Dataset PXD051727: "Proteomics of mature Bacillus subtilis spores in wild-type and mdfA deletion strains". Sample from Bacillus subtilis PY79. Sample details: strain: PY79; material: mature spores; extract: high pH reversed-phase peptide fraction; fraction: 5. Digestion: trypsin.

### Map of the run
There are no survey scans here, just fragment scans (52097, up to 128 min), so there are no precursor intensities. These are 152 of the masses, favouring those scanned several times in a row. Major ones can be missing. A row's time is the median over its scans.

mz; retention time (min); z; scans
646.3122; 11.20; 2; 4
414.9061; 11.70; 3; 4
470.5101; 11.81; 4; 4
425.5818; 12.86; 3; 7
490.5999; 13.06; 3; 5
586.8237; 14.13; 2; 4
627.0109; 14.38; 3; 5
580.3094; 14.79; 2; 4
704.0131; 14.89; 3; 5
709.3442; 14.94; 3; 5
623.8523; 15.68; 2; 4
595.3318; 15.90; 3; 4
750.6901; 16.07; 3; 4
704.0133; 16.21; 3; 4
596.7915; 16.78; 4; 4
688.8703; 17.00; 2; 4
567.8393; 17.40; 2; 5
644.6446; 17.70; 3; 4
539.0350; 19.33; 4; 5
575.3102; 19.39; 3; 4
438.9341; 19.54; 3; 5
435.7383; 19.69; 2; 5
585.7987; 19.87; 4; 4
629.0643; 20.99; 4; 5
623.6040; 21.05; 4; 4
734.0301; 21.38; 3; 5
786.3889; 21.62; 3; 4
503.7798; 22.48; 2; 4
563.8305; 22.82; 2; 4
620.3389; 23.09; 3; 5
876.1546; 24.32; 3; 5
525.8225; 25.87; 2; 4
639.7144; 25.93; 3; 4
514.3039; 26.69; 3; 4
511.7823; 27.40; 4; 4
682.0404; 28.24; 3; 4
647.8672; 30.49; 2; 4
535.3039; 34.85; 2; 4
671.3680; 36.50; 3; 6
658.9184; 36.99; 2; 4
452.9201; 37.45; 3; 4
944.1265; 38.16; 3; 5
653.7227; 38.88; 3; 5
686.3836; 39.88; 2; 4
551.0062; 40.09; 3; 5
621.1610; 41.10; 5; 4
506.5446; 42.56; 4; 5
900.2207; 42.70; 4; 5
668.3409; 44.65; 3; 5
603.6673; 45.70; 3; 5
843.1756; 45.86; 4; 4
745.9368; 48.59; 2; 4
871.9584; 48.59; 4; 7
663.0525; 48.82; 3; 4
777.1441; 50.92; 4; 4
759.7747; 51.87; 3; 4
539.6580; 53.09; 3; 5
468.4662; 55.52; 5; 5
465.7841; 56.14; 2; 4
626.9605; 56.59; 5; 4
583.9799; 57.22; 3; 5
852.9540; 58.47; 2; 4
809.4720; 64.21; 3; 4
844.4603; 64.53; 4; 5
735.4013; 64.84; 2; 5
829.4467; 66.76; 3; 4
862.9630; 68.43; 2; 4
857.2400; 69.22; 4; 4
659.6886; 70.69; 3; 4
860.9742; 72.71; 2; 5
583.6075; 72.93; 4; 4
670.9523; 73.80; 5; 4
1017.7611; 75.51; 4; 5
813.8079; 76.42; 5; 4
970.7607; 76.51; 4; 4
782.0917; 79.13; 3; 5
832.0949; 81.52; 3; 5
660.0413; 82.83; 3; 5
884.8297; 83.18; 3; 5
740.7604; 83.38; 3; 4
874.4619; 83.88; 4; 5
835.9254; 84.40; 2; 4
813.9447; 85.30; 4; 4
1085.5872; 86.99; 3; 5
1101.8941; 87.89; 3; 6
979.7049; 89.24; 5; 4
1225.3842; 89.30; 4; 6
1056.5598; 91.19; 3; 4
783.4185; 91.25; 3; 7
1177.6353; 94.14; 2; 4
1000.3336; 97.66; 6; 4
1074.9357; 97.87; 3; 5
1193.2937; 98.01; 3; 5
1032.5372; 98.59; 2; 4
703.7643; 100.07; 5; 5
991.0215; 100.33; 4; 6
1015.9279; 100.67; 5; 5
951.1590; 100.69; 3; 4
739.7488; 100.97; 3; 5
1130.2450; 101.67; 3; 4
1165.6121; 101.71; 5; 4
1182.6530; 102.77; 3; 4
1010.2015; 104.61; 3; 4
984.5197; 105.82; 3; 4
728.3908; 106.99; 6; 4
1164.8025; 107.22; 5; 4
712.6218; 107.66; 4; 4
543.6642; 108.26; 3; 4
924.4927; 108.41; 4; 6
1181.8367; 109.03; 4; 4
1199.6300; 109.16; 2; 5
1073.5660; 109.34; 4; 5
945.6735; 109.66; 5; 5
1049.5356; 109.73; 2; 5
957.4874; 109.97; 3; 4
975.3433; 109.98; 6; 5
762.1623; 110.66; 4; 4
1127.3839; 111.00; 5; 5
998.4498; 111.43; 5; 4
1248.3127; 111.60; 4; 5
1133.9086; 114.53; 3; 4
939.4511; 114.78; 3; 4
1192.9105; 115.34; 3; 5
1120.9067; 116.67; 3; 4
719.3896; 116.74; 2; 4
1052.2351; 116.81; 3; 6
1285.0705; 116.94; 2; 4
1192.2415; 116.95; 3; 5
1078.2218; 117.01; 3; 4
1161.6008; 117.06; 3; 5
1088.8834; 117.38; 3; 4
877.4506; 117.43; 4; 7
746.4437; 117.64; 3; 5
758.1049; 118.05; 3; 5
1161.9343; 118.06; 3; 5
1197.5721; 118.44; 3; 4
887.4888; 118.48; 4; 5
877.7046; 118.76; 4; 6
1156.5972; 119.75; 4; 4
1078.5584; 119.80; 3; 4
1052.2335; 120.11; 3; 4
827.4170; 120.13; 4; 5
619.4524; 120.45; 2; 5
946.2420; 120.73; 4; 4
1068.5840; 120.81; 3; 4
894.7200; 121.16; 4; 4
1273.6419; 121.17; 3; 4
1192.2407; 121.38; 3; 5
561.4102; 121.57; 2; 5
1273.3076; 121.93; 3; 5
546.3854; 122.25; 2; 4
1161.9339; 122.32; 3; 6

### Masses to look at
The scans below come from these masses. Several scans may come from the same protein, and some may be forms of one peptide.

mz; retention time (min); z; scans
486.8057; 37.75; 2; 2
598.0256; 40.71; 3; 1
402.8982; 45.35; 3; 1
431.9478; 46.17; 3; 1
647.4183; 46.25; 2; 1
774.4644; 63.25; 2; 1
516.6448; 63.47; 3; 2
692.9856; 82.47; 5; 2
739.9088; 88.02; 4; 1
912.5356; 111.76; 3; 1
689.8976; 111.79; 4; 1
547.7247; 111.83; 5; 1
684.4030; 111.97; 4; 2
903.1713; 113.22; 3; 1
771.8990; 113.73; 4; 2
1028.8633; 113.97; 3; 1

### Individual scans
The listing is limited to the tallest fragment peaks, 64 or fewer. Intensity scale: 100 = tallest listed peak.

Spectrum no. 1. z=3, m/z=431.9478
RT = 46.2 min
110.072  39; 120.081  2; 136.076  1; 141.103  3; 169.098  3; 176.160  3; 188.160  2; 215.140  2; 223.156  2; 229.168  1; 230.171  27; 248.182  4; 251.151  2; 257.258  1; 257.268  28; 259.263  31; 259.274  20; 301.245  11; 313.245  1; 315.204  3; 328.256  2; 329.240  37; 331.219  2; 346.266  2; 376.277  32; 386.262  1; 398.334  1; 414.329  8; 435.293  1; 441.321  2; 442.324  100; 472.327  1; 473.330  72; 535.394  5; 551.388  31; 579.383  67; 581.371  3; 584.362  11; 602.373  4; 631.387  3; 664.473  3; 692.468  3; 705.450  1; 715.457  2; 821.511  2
Rank 1: [+229.1629]-VLHLEPK[+229.1629]
Reliability: almost certain
From: RNA 2',3'-cyclic phosphodiesterase (ytlP, O34570)
Ion assignments: 110.072: immonium H; 223.156: internal LH-28; 230.171: cleaved tag; 251.151: internal LH; 301.245: a(1); 329.240: b(1); 376.277: y(1); 414.329: a(2); 442.324: b(2); 473.330: y(2); 551.388: a(3); 579.383: b(3); 584.362: y(3)-18; 602.373: y(3); 664.473: a(4); 692.468: b(4); 715.457: y(4); 821.511: b(5)

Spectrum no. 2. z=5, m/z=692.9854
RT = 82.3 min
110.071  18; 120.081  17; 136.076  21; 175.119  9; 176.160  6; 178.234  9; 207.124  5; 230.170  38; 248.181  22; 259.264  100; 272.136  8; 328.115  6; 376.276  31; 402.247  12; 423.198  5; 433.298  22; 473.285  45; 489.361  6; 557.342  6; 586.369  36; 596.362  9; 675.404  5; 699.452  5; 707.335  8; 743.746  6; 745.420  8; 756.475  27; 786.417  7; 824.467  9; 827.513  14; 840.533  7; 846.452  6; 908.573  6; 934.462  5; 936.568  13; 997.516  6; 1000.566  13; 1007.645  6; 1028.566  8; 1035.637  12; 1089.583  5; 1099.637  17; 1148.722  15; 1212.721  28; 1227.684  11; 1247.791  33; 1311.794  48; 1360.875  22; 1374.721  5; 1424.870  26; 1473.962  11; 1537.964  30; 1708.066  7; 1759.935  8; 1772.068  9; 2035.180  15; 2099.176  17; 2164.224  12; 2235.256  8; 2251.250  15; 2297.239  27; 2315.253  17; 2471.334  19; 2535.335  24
Rank 1: [+229.1629]-M[+15.9949]K[+229.1629]EHVLVILPHPDDESYGVAGLIALNR
Reliability: almost certain
From: Probable N-acetyl-alpha-D-glucosaminyl L-malate deacetylase 2 (bshB2, O31857)
Ion assignments: 110.071: immonium H; 136.076: immonium Y; 175.119: y(1); 230.170: cleaved tag; 272.136: y(2)-17; 328.115: internal PDD; 402.247: y(3); 473.285: y(4); 586.369: y(5); 699.452: y(6); 756.475: y(7); 827.513: y(8); 936.568: b(4)-64; 1000.566: b(4); 1035.637: b(5)-64; 1099.637: b(5); 1148.722: b(6)-64; 1212.721: b(6); 1247.791: b(7)-64; 1311.794: b(7); 1360.875: b(8)-64; 1424.870: b(8); 1473.962: b(9)-64; 1537.964: b(9); 1708.066: b(11)-64; 1772.068: b(11); 2035.180: b(14)-64; 2099.176: b(14); 2164.224: b(15)-64; 2251.250: b(16)-64; 2297.239: b(16)-18; 2315.253: b(16); 2471.334: b(18)-64; 2535.335: b(18)

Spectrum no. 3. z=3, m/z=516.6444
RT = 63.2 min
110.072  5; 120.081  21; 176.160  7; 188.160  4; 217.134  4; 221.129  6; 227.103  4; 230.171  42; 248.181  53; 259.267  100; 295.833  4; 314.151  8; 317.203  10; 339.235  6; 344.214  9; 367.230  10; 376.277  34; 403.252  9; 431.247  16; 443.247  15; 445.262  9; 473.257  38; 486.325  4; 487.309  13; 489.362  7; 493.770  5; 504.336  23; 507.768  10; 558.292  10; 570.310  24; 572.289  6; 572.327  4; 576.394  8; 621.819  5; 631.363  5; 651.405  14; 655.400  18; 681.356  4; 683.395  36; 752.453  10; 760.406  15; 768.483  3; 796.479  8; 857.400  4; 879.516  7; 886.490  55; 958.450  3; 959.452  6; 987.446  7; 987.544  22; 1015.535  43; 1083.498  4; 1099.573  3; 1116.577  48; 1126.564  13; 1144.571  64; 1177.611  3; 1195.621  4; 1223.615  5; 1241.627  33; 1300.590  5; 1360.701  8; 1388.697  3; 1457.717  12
Rank 1: [+229.1629]-NEPILTFQK[+229.1629]
Reliability: almost certain
From: RNA 2',3'-cyclic phosphodiesterase (ytlP, O34570)
Ion assignments: 120.081: immonium F; 230.171: cleaved tag; 344.214: b(1); 376.277: y(1); 445.262: a(2); 473.257: b(2); 486.325: y(2)-18; 487.309: y(2)-17; 504.336: y(2); 570.310: b(3); 651.405: y(3); 655.400: a(4); 683.395: b(4); 752.453: y(4); 768.483: a(5); 796.479: b(5); 879.516: b(6)-18

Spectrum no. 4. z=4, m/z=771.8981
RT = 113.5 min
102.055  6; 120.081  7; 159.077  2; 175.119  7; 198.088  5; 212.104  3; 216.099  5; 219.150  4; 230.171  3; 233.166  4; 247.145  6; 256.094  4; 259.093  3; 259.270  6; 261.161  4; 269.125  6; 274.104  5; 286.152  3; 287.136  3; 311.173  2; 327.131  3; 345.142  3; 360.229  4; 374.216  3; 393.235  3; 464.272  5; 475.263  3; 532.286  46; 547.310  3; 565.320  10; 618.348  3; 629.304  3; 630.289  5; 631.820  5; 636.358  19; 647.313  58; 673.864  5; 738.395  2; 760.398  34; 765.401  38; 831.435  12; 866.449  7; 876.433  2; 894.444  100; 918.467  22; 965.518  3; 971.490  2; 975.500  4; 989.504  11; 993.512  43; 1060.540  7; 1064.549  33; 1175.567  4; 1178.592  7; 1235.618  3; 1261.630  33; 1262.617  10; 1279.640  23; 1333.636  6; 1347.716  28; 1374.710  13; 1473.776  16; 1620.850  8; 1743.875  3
Rank 1: [+229.1629]-YATAEEVANTIVFLASDAASAIN[+0.9840]GTAQR
Reliability: almost certain
From: Uncharacterized oxidoreductase YvrD (yvrD, O34782)
Ion assignments: 102.055: immonium E; 120.081: immonium F; 159.077: internal AS; 175.119: y(1); 198.088: internal NT-18; 216.099: internal NT; 219.150: internal VF-28; 230.171: cleaved tag; 233.166: internal FL-28; 247.145: internal VF; 256.094: internal ASD-18; 259.093: internal EE; 261.161: internal FL; 269.125: internal ANT-18; 274.104: internal ASD; 286.152: y(2)-17; 287.136: internal ANT; 345.142: internal ASDA; 360.229: internal IVF; 374.216: y(3); 393.235: b(1); 464.272: b(2); 475.263: y(4); 532.286: y(5); 547.310: b(3)-18; 565.320: b(3); 618.348: b(4)-18; 629.304: y(6)-18; 630.289: y(6)-17; 636.358: b(4); 647.313: y(6); 760.398: y(7); 765.401: b(5); 831.435: y(8); 866.449: a(6); 876.433: b(6)-18; 894.444: b(6); 918.467: y(9); 965.518: a(7); 971.490: y(10)-18; 975.500: b(7)-18; 989.504: y(10); 993.512: b(7); 1060.540: y(11); 1064.549: b(8); 1175.567: y(12); 1178.592: b(9); 1261.630: b(10)-18; 1279.640: b(10); 1333.636: y(14); 1374.710: b(11)-18; 1473.776: b(12)-18; 1620.850: b(13)-18

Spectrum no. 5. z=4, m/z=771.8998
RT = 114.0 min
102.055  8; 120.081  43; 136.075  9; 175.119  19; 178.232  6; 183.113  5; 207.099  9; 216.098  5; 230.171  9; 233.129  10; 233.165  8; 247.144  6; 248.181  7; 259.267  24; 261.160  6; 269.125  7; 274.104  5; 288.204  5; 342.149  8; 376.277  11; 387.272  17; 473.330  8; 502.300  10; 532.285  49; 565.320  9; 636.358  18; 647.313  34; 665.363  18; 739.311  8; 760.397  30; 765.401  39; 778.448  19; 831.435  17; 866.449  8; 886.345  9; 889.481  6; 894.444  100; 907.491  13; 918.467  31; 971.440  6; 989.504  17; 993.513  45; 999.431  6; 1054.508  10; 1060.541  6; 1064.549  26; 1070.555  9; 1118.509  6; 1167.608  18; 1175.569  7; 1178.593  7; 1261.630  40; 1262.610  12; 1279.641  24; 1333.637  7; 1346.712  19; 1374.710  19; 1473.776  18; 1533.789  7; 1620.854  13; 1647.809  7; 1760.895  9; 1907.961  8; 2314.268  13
The same precursor as scan 4. Shared peaks include scan 4's y(6), y(7), y(8), y(9), y(10), y(11), y(12) and y(14).
Rank 1: [+229.1629]-YATAEEVANTIVFLASDAASAIN[+0.9840]GTAQR
Reliability: almost certain
From: Uncharacterized oxidoreductase YvrD (yvrD, O34782)
Ion assignments: 102.055: immonium E; 120.081: immonium F; 136.075: immonium Y; 175.119: y(1); 216.098: internal NT; 230.171: cleaved tag; 233.165: internal FL-28; 247.144: internal VF; 261.160: internal FL; 274.104: internal ASD; 532.285: y(5); 565.320: b(3); 636.358: b(4); 647.313: y(6); 760.397: y(7); 765.401: b(5); 831.435: y(8); 866.449: a(6); 894.444: b(6); 918.467: y(9); 989.504: y(10); 993.513: b(7); 1060.541: y(11); 1064.549: b(8); 1175.569: y(12); 1178.593: b(9); 1261.630: b(10)-18; 1262.610: y(13); 1279.641: b(10); 1333.637: y(14); 1374.710: b(11)-18; 1473.776: b(12)-18; 1620.854: b(13)-18

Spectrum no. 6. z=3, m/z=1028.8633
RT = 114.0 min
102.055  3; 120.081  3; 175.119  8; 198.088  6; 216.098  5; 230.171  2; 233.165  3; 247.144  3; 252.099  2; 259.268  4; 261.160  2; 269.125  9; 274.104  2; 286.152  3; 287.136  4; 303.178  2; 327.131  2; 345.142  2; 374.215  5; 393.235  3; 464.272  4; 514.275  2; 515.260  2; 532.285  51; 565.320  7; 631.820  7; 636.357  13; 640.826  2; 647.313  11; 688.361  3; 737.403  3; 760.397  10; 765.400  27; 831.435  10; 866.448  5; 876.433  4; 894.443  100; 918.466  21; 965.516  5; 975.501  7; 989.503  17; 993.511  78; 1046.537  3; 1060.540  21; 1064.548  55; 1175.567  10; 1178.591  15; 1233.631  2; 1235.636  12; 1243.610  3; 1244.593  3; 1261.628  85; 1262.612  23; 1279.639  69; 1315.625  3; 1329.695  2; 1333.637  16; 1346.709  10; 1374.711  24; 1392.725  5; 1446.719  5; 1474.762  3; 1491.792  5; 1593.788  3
The same neutral mass as scan 5, at another charge and at about the same time. The peaks in common include that scan's y(7), y(8), y(9), y(10), y(11), y(12), y(13) and y(14).
Rank 1: [+229.1629]-YATAEEVANTIVFLASDAASAIN[+0.9840]GTAQR
Reliability: almost certain
From: Uncharacterized oxidoreductase YvrD (yvrD, O34782)
Ion assignments: 102.055: immonium E; 120.081: immonium F; 175.119: y(1); 198.088: internal NT-18; 216.098: internal NT; 230.171: cleaved tag; 233.165: internal FL-28; 247.144: internal VF; 261.160: internal FL; 269.125: internal ANT-18; 274.104: internal ASD; 286.152: y(2)-17; 287.136: internal ANT; 303.178: y(2); 345.142: internal ASDA; 374.215: y(3); 393.235: b(1); 464.272: b(2); 514.275: y(5)-18; 515.260: y(5)-17; 532.285: y(5); 565.320: b(3); 636.357: b(4); 647.313: y(6); 737.403: a(5); 760.397: y(7); 765.400: b(5); 831.435: y(8); 866.448: a(6); 876.433: b(6)-18; 894.443: b(6); 918.466: y(9); 965.516: a(7); 975.501: b(7)-18; 989.503: y(10); 993.511: b(7); 1046.537: y(21)^2+; 1060.540: y(11); 1064.548: b(8); 1175.567: y(12); 1178.591: b(9); 1244.593: y(13)-18; 1261.628: b(10)-18; 1262.612: y(13); 1279.639: b(10); 1315.625: y(14)-18; 1333.637: y(14); 1374.711: b(11)-18; 1392.725: b(11); 1446.719: y(15); 1474.762: b(12)-17; 1491.792: b(12); 1593.788: y(16)

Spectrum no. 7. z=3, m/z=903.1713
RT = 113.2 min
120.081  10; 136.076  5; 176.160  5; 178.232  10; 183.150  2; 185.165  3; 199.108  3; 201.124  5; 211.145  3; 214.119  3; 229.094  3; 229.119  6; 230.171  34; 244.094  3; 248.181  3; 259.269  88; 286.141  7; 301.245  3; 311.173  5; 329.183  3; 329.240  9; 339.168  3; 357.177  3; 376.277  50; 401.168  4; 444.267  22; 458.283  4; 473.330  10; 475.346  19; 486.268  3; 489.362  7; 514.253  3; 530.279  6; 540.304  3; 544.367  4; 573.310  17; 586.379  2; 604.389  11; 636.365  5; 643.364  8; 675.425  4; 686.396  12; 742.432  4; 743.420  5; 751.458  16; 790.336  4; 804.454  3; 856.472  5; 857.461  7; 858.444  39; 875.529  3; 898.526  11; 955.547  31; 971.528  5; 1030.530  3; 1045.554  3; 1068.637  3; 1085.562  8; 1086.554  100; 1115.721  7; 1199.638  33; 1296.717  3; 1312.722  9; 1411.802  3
Rank 1: [+229.1629]-VN[+0.9840]EIGDIDILVNNLGFFEVK[+229.1629]
Reliability: almost certain
From: Uncharacterized oxidoreductase YvrD (yvrD, O34782)
Ion assignments: 120.081: immonium F; 201.124: internal DI-28; 214.119: internal VN; 229.094: internal NN; 229.119: internal DI; 230.171: cleaved tag; 286.141: internal IGD; 301.245: a(1); 329.240: b(1); 376.277: y(1); 401.168: internal GDID; 444.267: b(2); 475.346: y(2); 573.310: b(3); 586.379: y(3)-18; 604.389: y(3); 686.396: b(4); 743.420: b(5); 751.458: y(4); 858.444: b(6); 898.526: y(5); 955.547: y(6); 971.528: b(7); 1068.637: y(7); 1086.554: b(8); 1199.638: b(9); 1296.717: y(9); 1312.722: b(10); 1411.802: b(11)

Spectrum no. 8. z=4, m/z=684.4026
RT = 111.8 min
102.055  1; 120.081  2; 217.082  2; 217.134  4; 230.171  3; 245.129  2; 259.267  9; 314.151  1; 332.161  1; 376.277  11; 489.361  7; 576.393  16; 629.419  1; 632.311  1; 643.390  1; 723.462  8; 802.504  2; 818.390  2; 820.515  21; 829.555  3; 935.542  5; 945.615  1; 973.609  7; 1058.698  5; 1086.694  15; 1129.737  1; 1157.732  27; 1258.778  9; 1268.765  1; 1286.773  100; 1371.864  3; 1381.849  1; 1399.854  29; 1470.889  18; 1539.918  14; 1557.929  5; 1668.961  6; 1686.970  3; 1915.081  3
Rank 1: [+229.1629]-K[+229.1629]LEGSLAEIASEIDPFSIK[+229.1629]
Reliability: almost certain
From: RNA 2',3'-cyclic phosphodiesterase (ytlP, O34570)
Ion assignments: 102.055: immonium E; 120.081: immonium F; 217.082: internal SE; 217.134: internal PF-28; 230.171: cleaved tag; 245.129: internal PF; 314.151: internal PFS-18; 332.161: internal PFS; 376.277: y(1); 489.361: y(2); 576.393: y(3); 723.462: y(4); 802.504: y(5)-18; 820.515: y(5); 829.555: b(3); 935.542: y(6); 945.615: a(5); 973.609: b(5); 1058.698: a(6); 1086.694: b(6); 1129.737: a(7); 1157.732: b(7); 1258.778: a(8); 1268.765: b(8)-18; 1286.773: b(8); 1371.864: a(9); 1381.849: b(9)-18; 1399.854: b(9); 1470.889: b(10); 1539.918: b(11)-18; 1557.929: b(11); 1668.961: b(12)-18; 1686.970: b(12); 1915.081: b(14)

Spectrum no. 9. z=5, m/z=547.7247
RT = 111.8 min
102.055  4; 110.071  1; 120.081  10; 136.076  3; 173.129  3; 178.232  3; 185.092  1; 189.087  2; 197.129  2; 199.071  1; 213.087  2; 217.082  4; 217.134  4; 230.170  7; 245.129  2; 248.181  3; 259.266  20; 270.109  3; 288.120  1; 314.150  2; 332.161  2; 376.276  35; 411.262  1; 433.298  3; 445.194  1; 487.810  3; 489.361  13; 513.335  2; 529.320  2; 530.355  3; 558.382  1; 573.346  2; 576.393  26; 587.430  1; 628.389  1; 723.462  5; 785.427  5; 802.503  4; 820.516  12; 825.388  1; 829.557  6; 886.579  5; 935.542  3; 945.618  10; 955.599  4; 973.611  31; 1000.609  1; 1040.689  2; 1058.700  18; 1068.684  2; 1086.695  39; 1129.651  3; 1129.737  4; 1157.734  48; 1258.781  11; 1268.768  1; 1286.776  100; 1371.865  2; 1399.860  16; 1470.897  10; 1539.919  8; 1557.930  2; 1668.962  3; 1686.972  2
Same neutral mass as scan 8, in a different charge state and at about the same time. Shared peaks include that scan's b(11), b(12), y(1), y(2), y(3), y(4), y(5) and y(6).
Rank 1: [+229.1629]-K[+229.1629]LEGSLAEIASEIDPFSIK[+229.1629]
Reliability: almost certain
From: RNA 2',3'-cyclic phosphodiesterase (ytlP, O34570)
Ion assignments: 102.055: immonium E; 120.081: immonium F; 185.092: internal DP-28; 189.087: internal SE-28; 199.071: internal SE-18; 213.087: internal DP; 217.082: internal SE; 217.134: internal PF-28; 230.170: cleaved tag; 245.129: internal PF; 270.109: internal ASE-18; 288.120: internal ASE; 314.150: internal PFS-18; 332.161: internal PFS; 376.276: y(1); 445.194: internal SEID; 489.361: y(2); 558.382: y(3)-18; 576.393: y(3); 587.430: b(1); 723.462: y(4); 802.503: y(5)-18; 820.516: y(5); 829.557: b(3); 886.579: b(4); 935.542: y(6); 945.618: a(5); 955.599: b(5)-18; 973.611: b(5); 1058.700: a(6); 1068.684: b(6)-18; 1086.695: b(6); 1129.737: a(7); 1157.734: b(7); 1258.781: a(8); 1268.768: b(8)-18; 1286.776: b(8); 1371.865: a(9); 1399.860: b(9); 1470.897: b(10); 1539.919: b(11)-18; 1557.930: b(11); 1668.962: b(12)-18; 1686.972: b(12)

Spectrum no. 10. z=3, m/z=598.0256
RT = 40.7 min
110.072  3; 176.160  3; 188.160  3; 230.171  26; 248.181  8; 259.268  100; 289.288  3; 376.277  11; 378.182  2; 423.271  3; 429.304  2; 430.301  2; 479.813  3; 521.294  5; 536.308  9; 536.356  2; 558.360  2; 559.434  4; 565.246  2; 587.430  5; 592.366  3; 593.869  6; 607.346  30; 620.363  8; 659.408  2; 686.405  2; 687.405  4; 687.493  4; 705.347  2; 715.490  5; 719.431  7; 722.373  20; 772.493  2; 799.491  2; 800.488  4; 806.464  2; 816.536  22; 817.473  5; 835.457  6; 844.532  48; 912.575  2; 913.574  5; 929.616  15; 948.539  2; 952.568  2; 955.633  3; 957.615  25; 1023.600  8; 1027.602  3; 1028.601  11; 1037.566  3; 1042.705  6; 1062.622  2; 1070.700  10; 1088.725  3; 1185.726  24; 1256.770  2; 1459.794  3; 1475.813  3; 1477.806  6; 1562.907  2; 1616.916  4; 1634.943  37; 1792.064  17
Rank 1: [+229.1629]-K[+229.1629]QELIN[+0.9840]AC[+57.0215]K[+229.1629]
Reliability: almost certain
From: Probable N-acetyl-alpha-D-glucosaminyl L-malate deacetylase 2 (bshB2, O31857)
Ion assignments: 230.171: cleaved tag; 376.277: y(1); 536.308: y(2); 559.434: a(1); 587.430: b(1); 607.346: y(3); 687.493: a(2); 705.347: y(4)-17; 715.490: b(2); 722.373: y(4); 816.536: a(3); 835.457: y(5); 844.532: b(3); 929.616: a(4); 948.539: y(6); 957.615: b(4); 1042.705: a(5); 1070.700: b(5); 1185.726: b(6); 1256.770: b(7); 1792.064: precursor

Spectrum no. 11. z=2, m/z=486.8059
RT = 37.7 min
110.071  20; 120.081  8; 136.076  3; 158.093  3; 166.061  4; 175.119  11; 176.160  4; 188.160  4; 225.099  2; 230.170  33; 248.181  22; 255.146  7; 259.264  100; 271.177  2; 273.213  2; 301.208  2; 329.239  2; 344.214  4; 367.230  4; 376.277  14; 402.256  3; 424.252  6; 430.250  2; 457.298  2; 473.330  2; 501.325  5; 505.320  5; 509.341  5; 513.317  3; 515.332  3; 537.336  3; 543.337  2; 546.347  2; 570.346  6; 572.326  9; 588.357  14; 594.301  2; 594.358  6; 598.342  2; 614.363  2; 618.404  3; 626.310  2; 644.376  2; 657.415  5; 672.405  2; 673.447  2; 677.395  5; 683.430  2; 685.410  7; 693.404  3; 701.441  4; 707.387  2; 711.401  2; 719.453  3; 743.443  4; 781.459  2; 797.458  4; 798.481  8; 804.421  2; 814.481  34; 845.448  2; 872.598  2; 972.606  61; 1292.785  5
Rank 1: [+229.1629]-VEGGIIR
Reliability: highly likely
From: Uncharacterized oxidoreductase YvrD (yvrD, O34782)
Ion assignments: 158.093: y(1)-17; 175.119: y(1); 230.170: cleaved tag; 271.177: y(2)-17; 329.239: b(1); 515.332: y(5); 572.326: b(4); 644.376: y(6); 657.415: a(5); 685.410: b(5); 972.606: precursor

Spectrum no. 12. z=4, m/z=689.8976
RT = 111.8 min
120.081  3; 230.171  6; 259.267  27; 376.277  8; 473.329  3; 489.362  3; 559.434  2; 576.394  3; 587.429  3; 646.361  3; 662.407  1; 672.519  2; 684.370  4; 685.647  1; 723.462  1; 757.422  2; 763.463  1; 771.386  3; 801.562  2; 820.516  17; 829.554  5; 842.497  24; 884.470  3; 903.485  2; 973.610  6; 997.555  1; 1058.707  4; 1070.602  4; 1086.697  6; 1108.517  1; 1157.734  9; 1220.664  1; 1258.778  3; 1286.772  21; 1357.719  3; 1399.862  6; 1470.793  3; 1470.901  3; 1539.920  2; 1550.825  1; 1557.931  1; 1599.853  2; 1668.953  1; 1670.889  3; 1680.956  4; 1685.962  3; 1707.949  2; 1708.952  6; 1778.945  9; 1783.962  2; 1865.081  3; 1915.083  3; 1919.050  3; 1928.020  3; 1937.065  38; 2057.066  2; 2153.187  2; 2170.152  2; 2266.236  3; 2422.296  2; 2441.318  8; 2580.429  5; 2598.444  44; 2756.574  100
Compared with scan 9, the neutral mass is about 21.97 Da heavier. Recurring here: that scan's b(9), b(10), b(11), y(1), y(2), y(3), y(4) and y(5). Shifted by that mass: scan 9's b(12) to 1708.952.
Rank 1: [+229.1629]-K[+229.1629]LEGSLAEIASEIDPFSIK[+229.1629] with a sodium ion in place of a proton (+21.982 Da) (unlocalised)
Reliability: highly likely
From: RNA 2',3'-cyclic phosphodiesterase (ytlP, O34570)
Ion assignments: 120.081: immonium F; 230.171: cleaved tag; 376.277: y(1); 489.362: y(2); 559.434: a(1); 576.394: y(3); 587.429: b(1); 672.519: a(2); 685.647: precursor-17^4+; 723.462: y(4); 801.562: a(3); 820.516: y(5); 829.554: b(3); 973.610: b(5); 1058.707: a(6); 1086.697: b(6); 1157.734: b(7); 1258.778: a(8); 1286.772: b(8); 1357.719: y(10); 1399.862: b(9); 1470.793: y(11); 1470.901: b(10); 1539.920: b(11)-18; 1557.931: b(11); 1599.853: y(12); 1670.889: y(13); 1680.956: a(12); 1708.952: b(12); 1783.962: y(14); 1919.050: b(14)-18; 1928.020: y(16); 1937.065: b(14); 2057.066: y(17); 2170.152: y(18); 2756.574: precursor

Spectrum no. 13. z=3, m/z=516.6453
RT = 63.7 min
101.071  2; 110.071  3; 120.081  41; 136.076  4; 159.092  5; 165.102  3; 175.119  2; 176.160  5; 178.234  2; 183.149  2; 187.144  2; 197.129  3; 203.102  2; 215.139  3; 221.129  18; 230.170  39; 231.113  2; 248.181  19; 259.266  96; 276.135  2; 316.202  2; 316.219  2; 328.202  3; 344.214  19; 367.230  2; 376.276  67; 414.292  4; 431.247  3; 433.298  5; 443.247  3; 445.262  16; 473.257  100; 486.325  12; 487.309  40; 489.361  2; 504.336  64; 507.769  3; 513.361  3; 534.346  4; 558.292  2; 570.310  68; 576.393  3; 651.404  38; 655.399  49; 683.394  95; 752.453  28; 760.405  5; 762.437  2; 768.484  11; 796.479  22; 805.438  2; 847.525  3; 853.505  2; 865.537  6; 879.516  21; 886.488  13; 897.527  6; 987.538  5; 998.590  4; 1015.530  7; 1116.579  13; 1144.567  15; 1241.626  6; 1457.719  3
The same precursor as scan 3. The peaks in common include scan 3's b(2), b(3), b(4), b(5), y(1), y(2), y(3) and y(4).
Rank 1: [+229.1629]-NEPILTFQK[+229.1629]
Reliability: almost certain
From: RNA 2',3'-cyclic phosphodiesterase (ytlP, O34570)
Ion assignments: 101.071: immonium Q; 120.081: immonium F; 187.144: internal LT-28; 197.129: internal LT-18; 215.139: internal LT; 230.170: cleaved tag; 276.135: internal FQ; 316.219: a(1); 344.214: b(1); 376.276: y(1); 445.262: a(2); 473.257: b(2); 486.325: y(2)-18; 487.309: y(2)-17; 504.336: y(2); 570.310: b(3); 651.404: y(3); 655.399: a(4); 683.394: b(4); 752.453: y(4); 768.484: a(5); 796.479: b(5); 847.525: y(5)-18; 865.537: y(5); 879.516: b(6)-18; 897.527: b(6)

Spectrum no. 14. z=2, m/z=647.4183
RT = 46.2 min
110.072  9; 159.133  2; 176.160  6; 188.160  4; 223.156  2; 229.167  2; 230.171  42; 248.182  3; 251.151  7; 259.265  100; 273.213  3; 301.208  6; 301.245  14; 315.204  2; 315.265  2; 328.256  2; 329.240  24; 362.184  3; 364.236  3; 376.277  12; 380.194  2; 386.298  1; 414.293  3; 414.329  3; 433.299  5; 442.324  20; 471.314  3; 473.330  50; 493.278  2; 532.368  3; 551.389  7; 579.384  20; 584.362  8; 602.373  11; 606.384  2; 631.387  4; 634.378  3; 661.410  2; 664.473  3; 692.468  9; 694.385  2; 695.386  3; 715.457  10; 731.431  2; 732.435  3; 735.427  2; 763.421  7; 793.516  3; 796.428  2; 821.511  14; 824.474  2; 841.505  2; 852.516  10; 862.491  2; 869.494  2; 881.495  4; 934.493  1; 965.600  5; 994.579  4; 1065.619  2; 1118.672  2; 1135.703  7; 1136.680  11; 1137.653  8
Same neutral mass as scan 1, in a different charge state and at about the same time. The peaks in common include that scan's b(2), b(3), b(4), b(5), y(1), y(2), y(3) and y(4).
Rank 1: [+229.1629]-VLHLEPK[+229.1629]
Reliability: almost certain
From: RNA 2',3'-cyclic phosphodiesterase (ytlP, O34570)
Ion assignments: 110.072: immonium H; 223.156: internal LH-28; 230.171: cleaved tag; 251.151: internal LH; 301.245: a(1); 329.240: b(1); 362.184: internal HLE-18; 364.236: internal LHL; 376.277: y(1); 380.194: internal HLE; 414.329: a(2); 442.324: b(2); 473.330: y(2); 493.278: internal LHLE; 551.389: a(3); 579.384: b(3); 584.362: y(3)-18; 602.373: y(3); 664.473: a(4); 692.468: b(4); 715.457: y(4); 793.516: a(5); 821.511: b(5); 852.516: y(5); 965.600: y(6)
Probably mixed in: [+229.1629]-ALGYEVGK[+229.1629] (2+), giving 414.293: b(2); 433.299: y(2); 471.314: b(3); 532.368: y(3); 634.378: b(4); 661.410: y(4); 763.421: b(5); 824.474: y(5); 862.491: b(6); 881.495: y(6); 994.579: y(7)

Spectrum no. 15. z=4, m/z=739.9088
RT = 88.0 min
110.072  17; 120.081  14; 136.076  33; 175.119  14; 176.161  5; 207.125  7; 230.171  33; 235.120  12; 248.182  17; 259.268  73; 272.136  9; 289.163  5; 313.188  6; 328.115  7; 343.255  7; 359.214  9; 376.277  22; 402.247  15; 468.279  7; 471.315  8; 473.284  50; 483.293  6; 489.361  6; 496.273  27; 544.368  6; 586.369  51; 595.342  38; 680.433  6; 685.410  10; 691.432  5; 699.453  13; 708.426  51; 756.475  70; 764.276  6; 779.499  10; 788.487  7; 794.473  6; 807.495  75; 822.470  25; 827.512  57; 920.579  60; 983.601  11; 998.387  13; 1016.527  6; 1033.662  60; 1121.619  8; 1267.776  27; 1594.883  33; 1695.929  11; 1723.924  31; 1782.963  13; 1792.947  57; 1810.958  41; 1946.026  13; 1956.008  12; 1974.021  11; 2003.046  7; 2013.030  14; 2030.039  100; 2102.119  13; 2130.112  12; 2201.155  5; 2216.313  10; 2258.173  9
Compared with scan 2, this peptide measures about 504.28 Da lighter. Shared peaks include scan 2's y(1), y(3), y(4), y(5), y(6), y(7) and y(8). Moved by the same mass: that scan's b(4) to 496.273 (b(2) here), b(5) to 595.342 (b(3) here), b(6) to 708.426 (b(4) here), b(7) to 807.495 (b(5) here), b(8) to 920.579 (b(6) here).
Rank 1: [+229.1629]-EHVLVILPHPDDESYGVAGLIALNR
Reliability: almost certain
From: Probable N-acetyl-alpha-D-glucosaminyl L-malate deacetylase 2 (bshB2, O31857)
Ion assignments: 110.072: immonium H; 136.076: immonium Y; 175.119: y(1); 207.125: internal PH-28; 230.171: cleaved tag; 235.120: internal PH; 272.136: y(2)-17; 289.163: y(2); 328.115: internal PDD; 359.214: b(1); 402.247: y(3); 468.279: a(2); 473.284: y(4); 496.273: b(2); 586.369: y(5); 595.342: b(3); 680.433: a(4); 699.453: y(6); 708.426: b(4); 756.475: y(7); 779.499: a(5); 807.495: b(5); 827.512: y(8); 920.579: b(6); 983.601: y(10); 1033.662: b(7); 1267.776: b(9); 1594.883: b(12); 1695.929: a(13); 1723.924: b(13); 1782.963: a(14); 1792.947: b(14)-18; 1810.958: b(14); 1946.026: a(15); 1956.008: b(15)-18; 1974.021: b(15); 2013.030: b(16)-18; 2102.119: a(17); 2130.112: b(17); 2201.155: b(18); 2258.173: b(19)

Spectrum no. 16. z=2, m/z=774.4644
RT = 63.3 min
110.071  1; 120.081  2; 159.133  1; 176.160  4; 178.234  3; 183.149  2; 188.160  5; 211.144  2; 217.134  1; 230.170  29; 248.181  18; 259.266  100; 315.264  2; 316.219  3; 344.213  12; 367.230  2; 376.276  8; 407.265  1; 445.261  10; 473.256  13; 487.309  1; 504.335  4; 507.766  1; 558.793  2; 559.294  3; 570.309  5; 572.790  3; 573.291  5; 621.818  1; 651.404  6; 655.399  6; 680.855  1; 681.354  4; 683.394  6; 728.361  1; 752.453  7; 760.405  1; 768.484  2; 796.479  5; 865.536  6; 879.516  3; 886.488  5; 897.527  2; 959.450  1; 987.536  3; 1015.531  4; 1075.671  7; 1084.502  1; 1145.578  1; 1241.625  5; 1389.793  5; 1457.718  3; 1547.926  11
The same neutral mass as scan 13, in a different charge state and at about the same time. Recurring here: scan 13's b(4), b(5), b(6), y(1), y(2), y(3), y(4) and y(5).
Rank 1: [+229.1629]-NEPILTFQK[+229.1629]
Reliability: almost certain
From: RNA 2',3'-cyclic phosphodiesterase (ytlP, O34570)
Ion assignments: 120.081: immonium F; 230.170: cleaved tag; 316.219: a(1); 344.213: b(1); 376.276: y(1); 445.261: a(2); 473.256: b(2); 487.309: y(2)-17; 504.335: y(2); 570.309: b(3); 651.404: y(3); 655.399: a(4); 683.394: b(4); 752.453: y(4); 768.484: a(5); 796.479: b(5); 865.536: y(5); 879.516: b(6)-18; 897.527: b(6); 1075.671: y(7); 1547.926: precursor

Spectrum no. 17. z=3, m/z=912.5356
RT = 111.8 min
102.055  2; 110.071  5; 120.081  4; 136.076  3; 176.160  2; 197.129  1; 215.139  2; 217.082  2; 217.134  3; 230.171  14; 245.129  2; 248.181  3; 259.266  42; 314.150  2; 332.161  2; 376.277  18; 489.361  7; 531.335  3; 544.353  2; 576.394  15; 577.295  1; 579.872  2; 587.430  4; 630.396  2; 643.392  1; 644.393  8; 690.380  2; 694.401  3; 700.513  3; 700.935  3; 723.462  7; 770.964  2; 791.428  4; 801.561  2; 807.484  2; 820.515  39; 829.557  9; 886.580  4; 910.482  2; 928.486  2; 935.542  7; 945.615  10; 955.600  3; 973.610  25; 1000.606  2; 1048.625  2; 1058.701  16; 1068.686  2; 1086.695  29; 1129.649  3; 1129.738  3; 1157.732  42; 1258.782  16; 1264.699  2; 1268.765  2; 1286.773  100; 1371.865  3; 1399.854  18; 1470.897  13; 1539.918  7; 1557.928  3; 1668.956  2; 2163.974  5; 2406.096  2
Rank 1: [+229.1629]-K[+229.1629]LEGSLAEIASEIDPFSIK[+229.1629] isolated at M+1
Reliability: almost certain
From: RNA 2',3'-cyclic phosphodiesterase (ytlP, O34570)
Ion assignments: 102.055: immonium E; 120.081: immonium F; 217.082: internal SE; 217.134: internal PF-28; 230.171: cleaved tag; 245.129: internal PF; 314.150: internal PFS-18; 332.161: internal PFS; 376.277: y(1); 489.361: y(2); 576.394: y(3); 587.430: b(1); 700.513: b(2); 723.462: y(4); 801.561: a(3); 820.515: y(5); 829.557: b(3); 886.580: b(4); 935.542: y(6); 945.615: a(5); 955.600: b(5)-18; 973.610: b(5); 1048.625: y(7); 1058.701: a(6); 1068.686: b(6)-18; 1086.695: b(6); 1129.738: a(7); 1157.732: b(7); 1258.782: a(8); 1264.699: y(9); 1268.765: b(8)-18; 1286.773: b(8); 1371.865: a(9); 1399.854: b(9); 1470.897: b(10); 1539.918: b(11)-18; 1557.928: b(11); 1668.956: b(12)-18

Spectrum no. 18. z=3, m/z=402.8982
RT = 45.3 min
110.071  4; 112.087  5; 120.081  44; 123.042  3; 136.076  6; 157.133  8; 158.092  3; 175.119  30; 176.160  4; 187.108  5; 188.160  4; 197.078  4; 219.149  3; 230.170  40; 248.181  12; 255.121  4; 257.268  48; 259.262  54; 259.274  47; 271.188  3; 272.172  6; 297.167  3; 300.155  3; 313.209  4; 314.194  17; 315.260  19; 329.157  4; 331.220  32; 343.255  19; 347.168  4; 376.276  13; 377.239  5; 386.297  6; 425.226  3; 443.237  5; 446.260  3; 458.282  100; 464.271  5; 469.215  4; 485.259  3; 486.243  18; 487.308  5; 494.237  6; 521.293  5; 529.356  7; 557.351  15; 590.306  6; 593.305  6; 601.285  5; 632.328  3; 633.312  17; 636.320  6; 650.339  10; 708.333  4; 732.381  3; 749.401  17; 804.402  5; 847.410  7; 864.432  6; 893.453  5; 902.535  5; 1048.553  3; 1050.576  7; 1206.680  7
Rank 1: [+229.1629]-IDVFGDRR
Reliability: almost certain
From: RNA 2',3'-cyclic phosphodiesterase (ytlP, O34570)
Ion assignments: 112.087: immonium R-17; 120.081: immonium F; 158.092: y(1)-17; 175.119: y(1); 230.170: cleaved tag; 313.209: y(2)-18; 314.194: y(2)-17; 315.260: a(1); 329.157: internal GDR; 331.220: y(2); 343.255: b(1); 458.282: b(2); 485.259: y(4)-18; 486.243: y(4)-17; 529.356: a(3); 557.351: b(3); 632.328: y(5)-18; 633.312: y(5)-17; 650.339: y(5); 732.381: y(6)-17; 749.401: y(6); 847.410: y(7)-17; 864.432: y(7); 1206.680: precursor

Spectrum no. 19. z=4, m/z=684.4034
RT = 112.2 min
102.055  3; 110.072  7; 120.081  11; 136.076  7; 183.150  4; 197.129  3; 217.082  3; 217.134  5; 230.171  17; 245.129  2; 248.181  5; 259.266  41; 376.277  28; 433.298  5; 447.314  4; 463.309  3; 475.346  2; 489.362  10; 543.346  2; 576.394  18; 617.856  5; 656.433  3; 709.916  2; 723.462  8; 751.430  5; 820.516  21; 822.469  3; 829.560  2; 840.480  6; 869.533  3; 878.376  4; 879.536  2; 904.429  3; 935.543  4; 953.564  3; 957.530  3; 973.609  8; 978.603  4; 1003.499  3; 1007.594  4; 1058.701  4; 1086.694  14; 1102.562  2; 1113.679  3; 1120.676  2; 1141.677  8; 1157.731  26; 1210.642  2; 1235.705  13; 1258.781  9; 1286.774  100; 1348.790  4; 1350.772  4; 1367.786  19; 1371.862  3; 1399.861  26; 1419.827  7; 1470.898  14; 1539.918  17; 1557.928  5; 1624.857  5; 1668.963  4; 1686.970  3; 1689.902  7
Same neutral mass as scan 9, in a different charge state and at about the same time. The peaks in common include scan 9's b(11), b(12), y(1), y(2), y(3), y(4), y(5) and y(6).
Rank 1: [+229.1629]-K[+229.1629]LEGSLAEIASEIDPFSIK[+229.1629]
Reliability: almost certain
From: RNA 2',3'-cyclic phosphodiesterase (ytlP, O34570)
Ion assignments: 102.055: immonium E; 120.081: immonium F; 217.082: internal SE; 217.134: internal PF-28; 230.171: cleaved tag; 245.129: internal PF; 376.277: y(1); 489.362: y(2); 576.394: y(3); 723.462: y(4); 820.516: y(5); 829.560: b(3); 935.543: y(6); 973.609: b(5); 1058.701: a(6); 1086.694: b(6); 1157.731: b(7); 1258.781: a(8); 1286.774: b(8); 1371.862: a(9); 1399.861: b(9); 1470.898: b(10); 1539.918: b(11)-18; 1557.928: b(11); 1668.963: b(12)-18; 1686.970: b(12)

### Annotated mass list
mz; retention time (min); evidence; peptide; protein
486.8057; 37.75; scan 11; [+229.1629]-VEGGIIR; yvrD
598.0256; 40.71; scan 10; [+229.1629]-K[+229.1629]QELIN[+0.9840]AC[+57.0215]K[+229.1629]; bshB2
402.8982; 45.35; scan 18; [+229.1629]-IDVFGDRR; ytlP
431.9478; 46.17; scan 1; [+229.1629]-VLHLEPK[+229.1629]; ytlP
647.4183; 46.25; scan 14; [+229.1629]-VLHLEPK[+229.1629]; ytlP
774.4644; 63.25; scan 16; [+229.1629]-NEPILTFQK[+229.1629]; ytlP
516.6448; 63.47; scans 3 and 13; [+229.1629]-NEPILTFQK[+229.1629]; ytlP
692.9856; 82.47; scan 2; [+229.1629]-M[+15.9949]K[+229.1629]EHVLVILPHPDDESYGVAGLIALNR; bshB2
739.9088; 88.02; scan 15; [+229.1629]-EHVLVILPHPDDESYGVAGLIALNR; bshB2
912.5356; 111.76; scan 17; [+229.1629]-K[+229.1629]LEGSLAEIASEIDPFSIK[+229.1629] isolated at M+1; ytlP
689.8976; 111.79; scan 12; [+229.1629]-K[+229.1629]LEGSLAEIASEIDPFSIK[+229.1629] + a sodium ion in place of a proton (+21.982 Da) (site open); ytlP
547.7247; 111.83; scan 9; [+229.1629]-K[+229.1629]LEGSLAEIASEIDPFSIK[+229.1629]; ytlP
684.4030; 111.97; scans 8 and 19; [+229.1629]-K[+229.1629]LEGSLAEIASEIDPFSIK[+229.1629]; ytlP
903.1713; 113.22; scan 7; [+229.1629]-VN[+0.9840]EIGDIDILVNNLGFFEVK[+229.1629]; yvrD
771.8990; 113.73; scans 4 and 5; [+229.1629]-YATAEEVANTIVFLASDAASAIN[+0.9840]GTAQR; yvrD
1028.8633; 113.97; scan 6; [+229.1629]-YATAEEVANTIVFLASDAASAIN[+0.9840]GTAQR; yvrD

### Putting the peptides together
- Scans 1, 3, 8, 9, 12, 13, 14, 16, 17, 18 and 19: 4 peptides of RNA 2',3'-cyclic phosphodiesterase (ytlP, O34570). These scans cover residues 28-36, 60-78, 82-89 and 93-99 of its 183 residues.
- Scans 2, 10 and 15: 3 peptides of Probable N-acetyl-alpha-D-glucosaminyl L-malate deacetylase 2 (bshB2, O31857). These scans cover residues 1-27 and 63-71 of its 221 residues.
- Scans 4, 5, 6, 7 and 11: 3 peptides of Uncharacterized oxidoreductase YvrD (yvrD, O34782). These scans cover residues 77-96 and 227-261 of its 263 residues.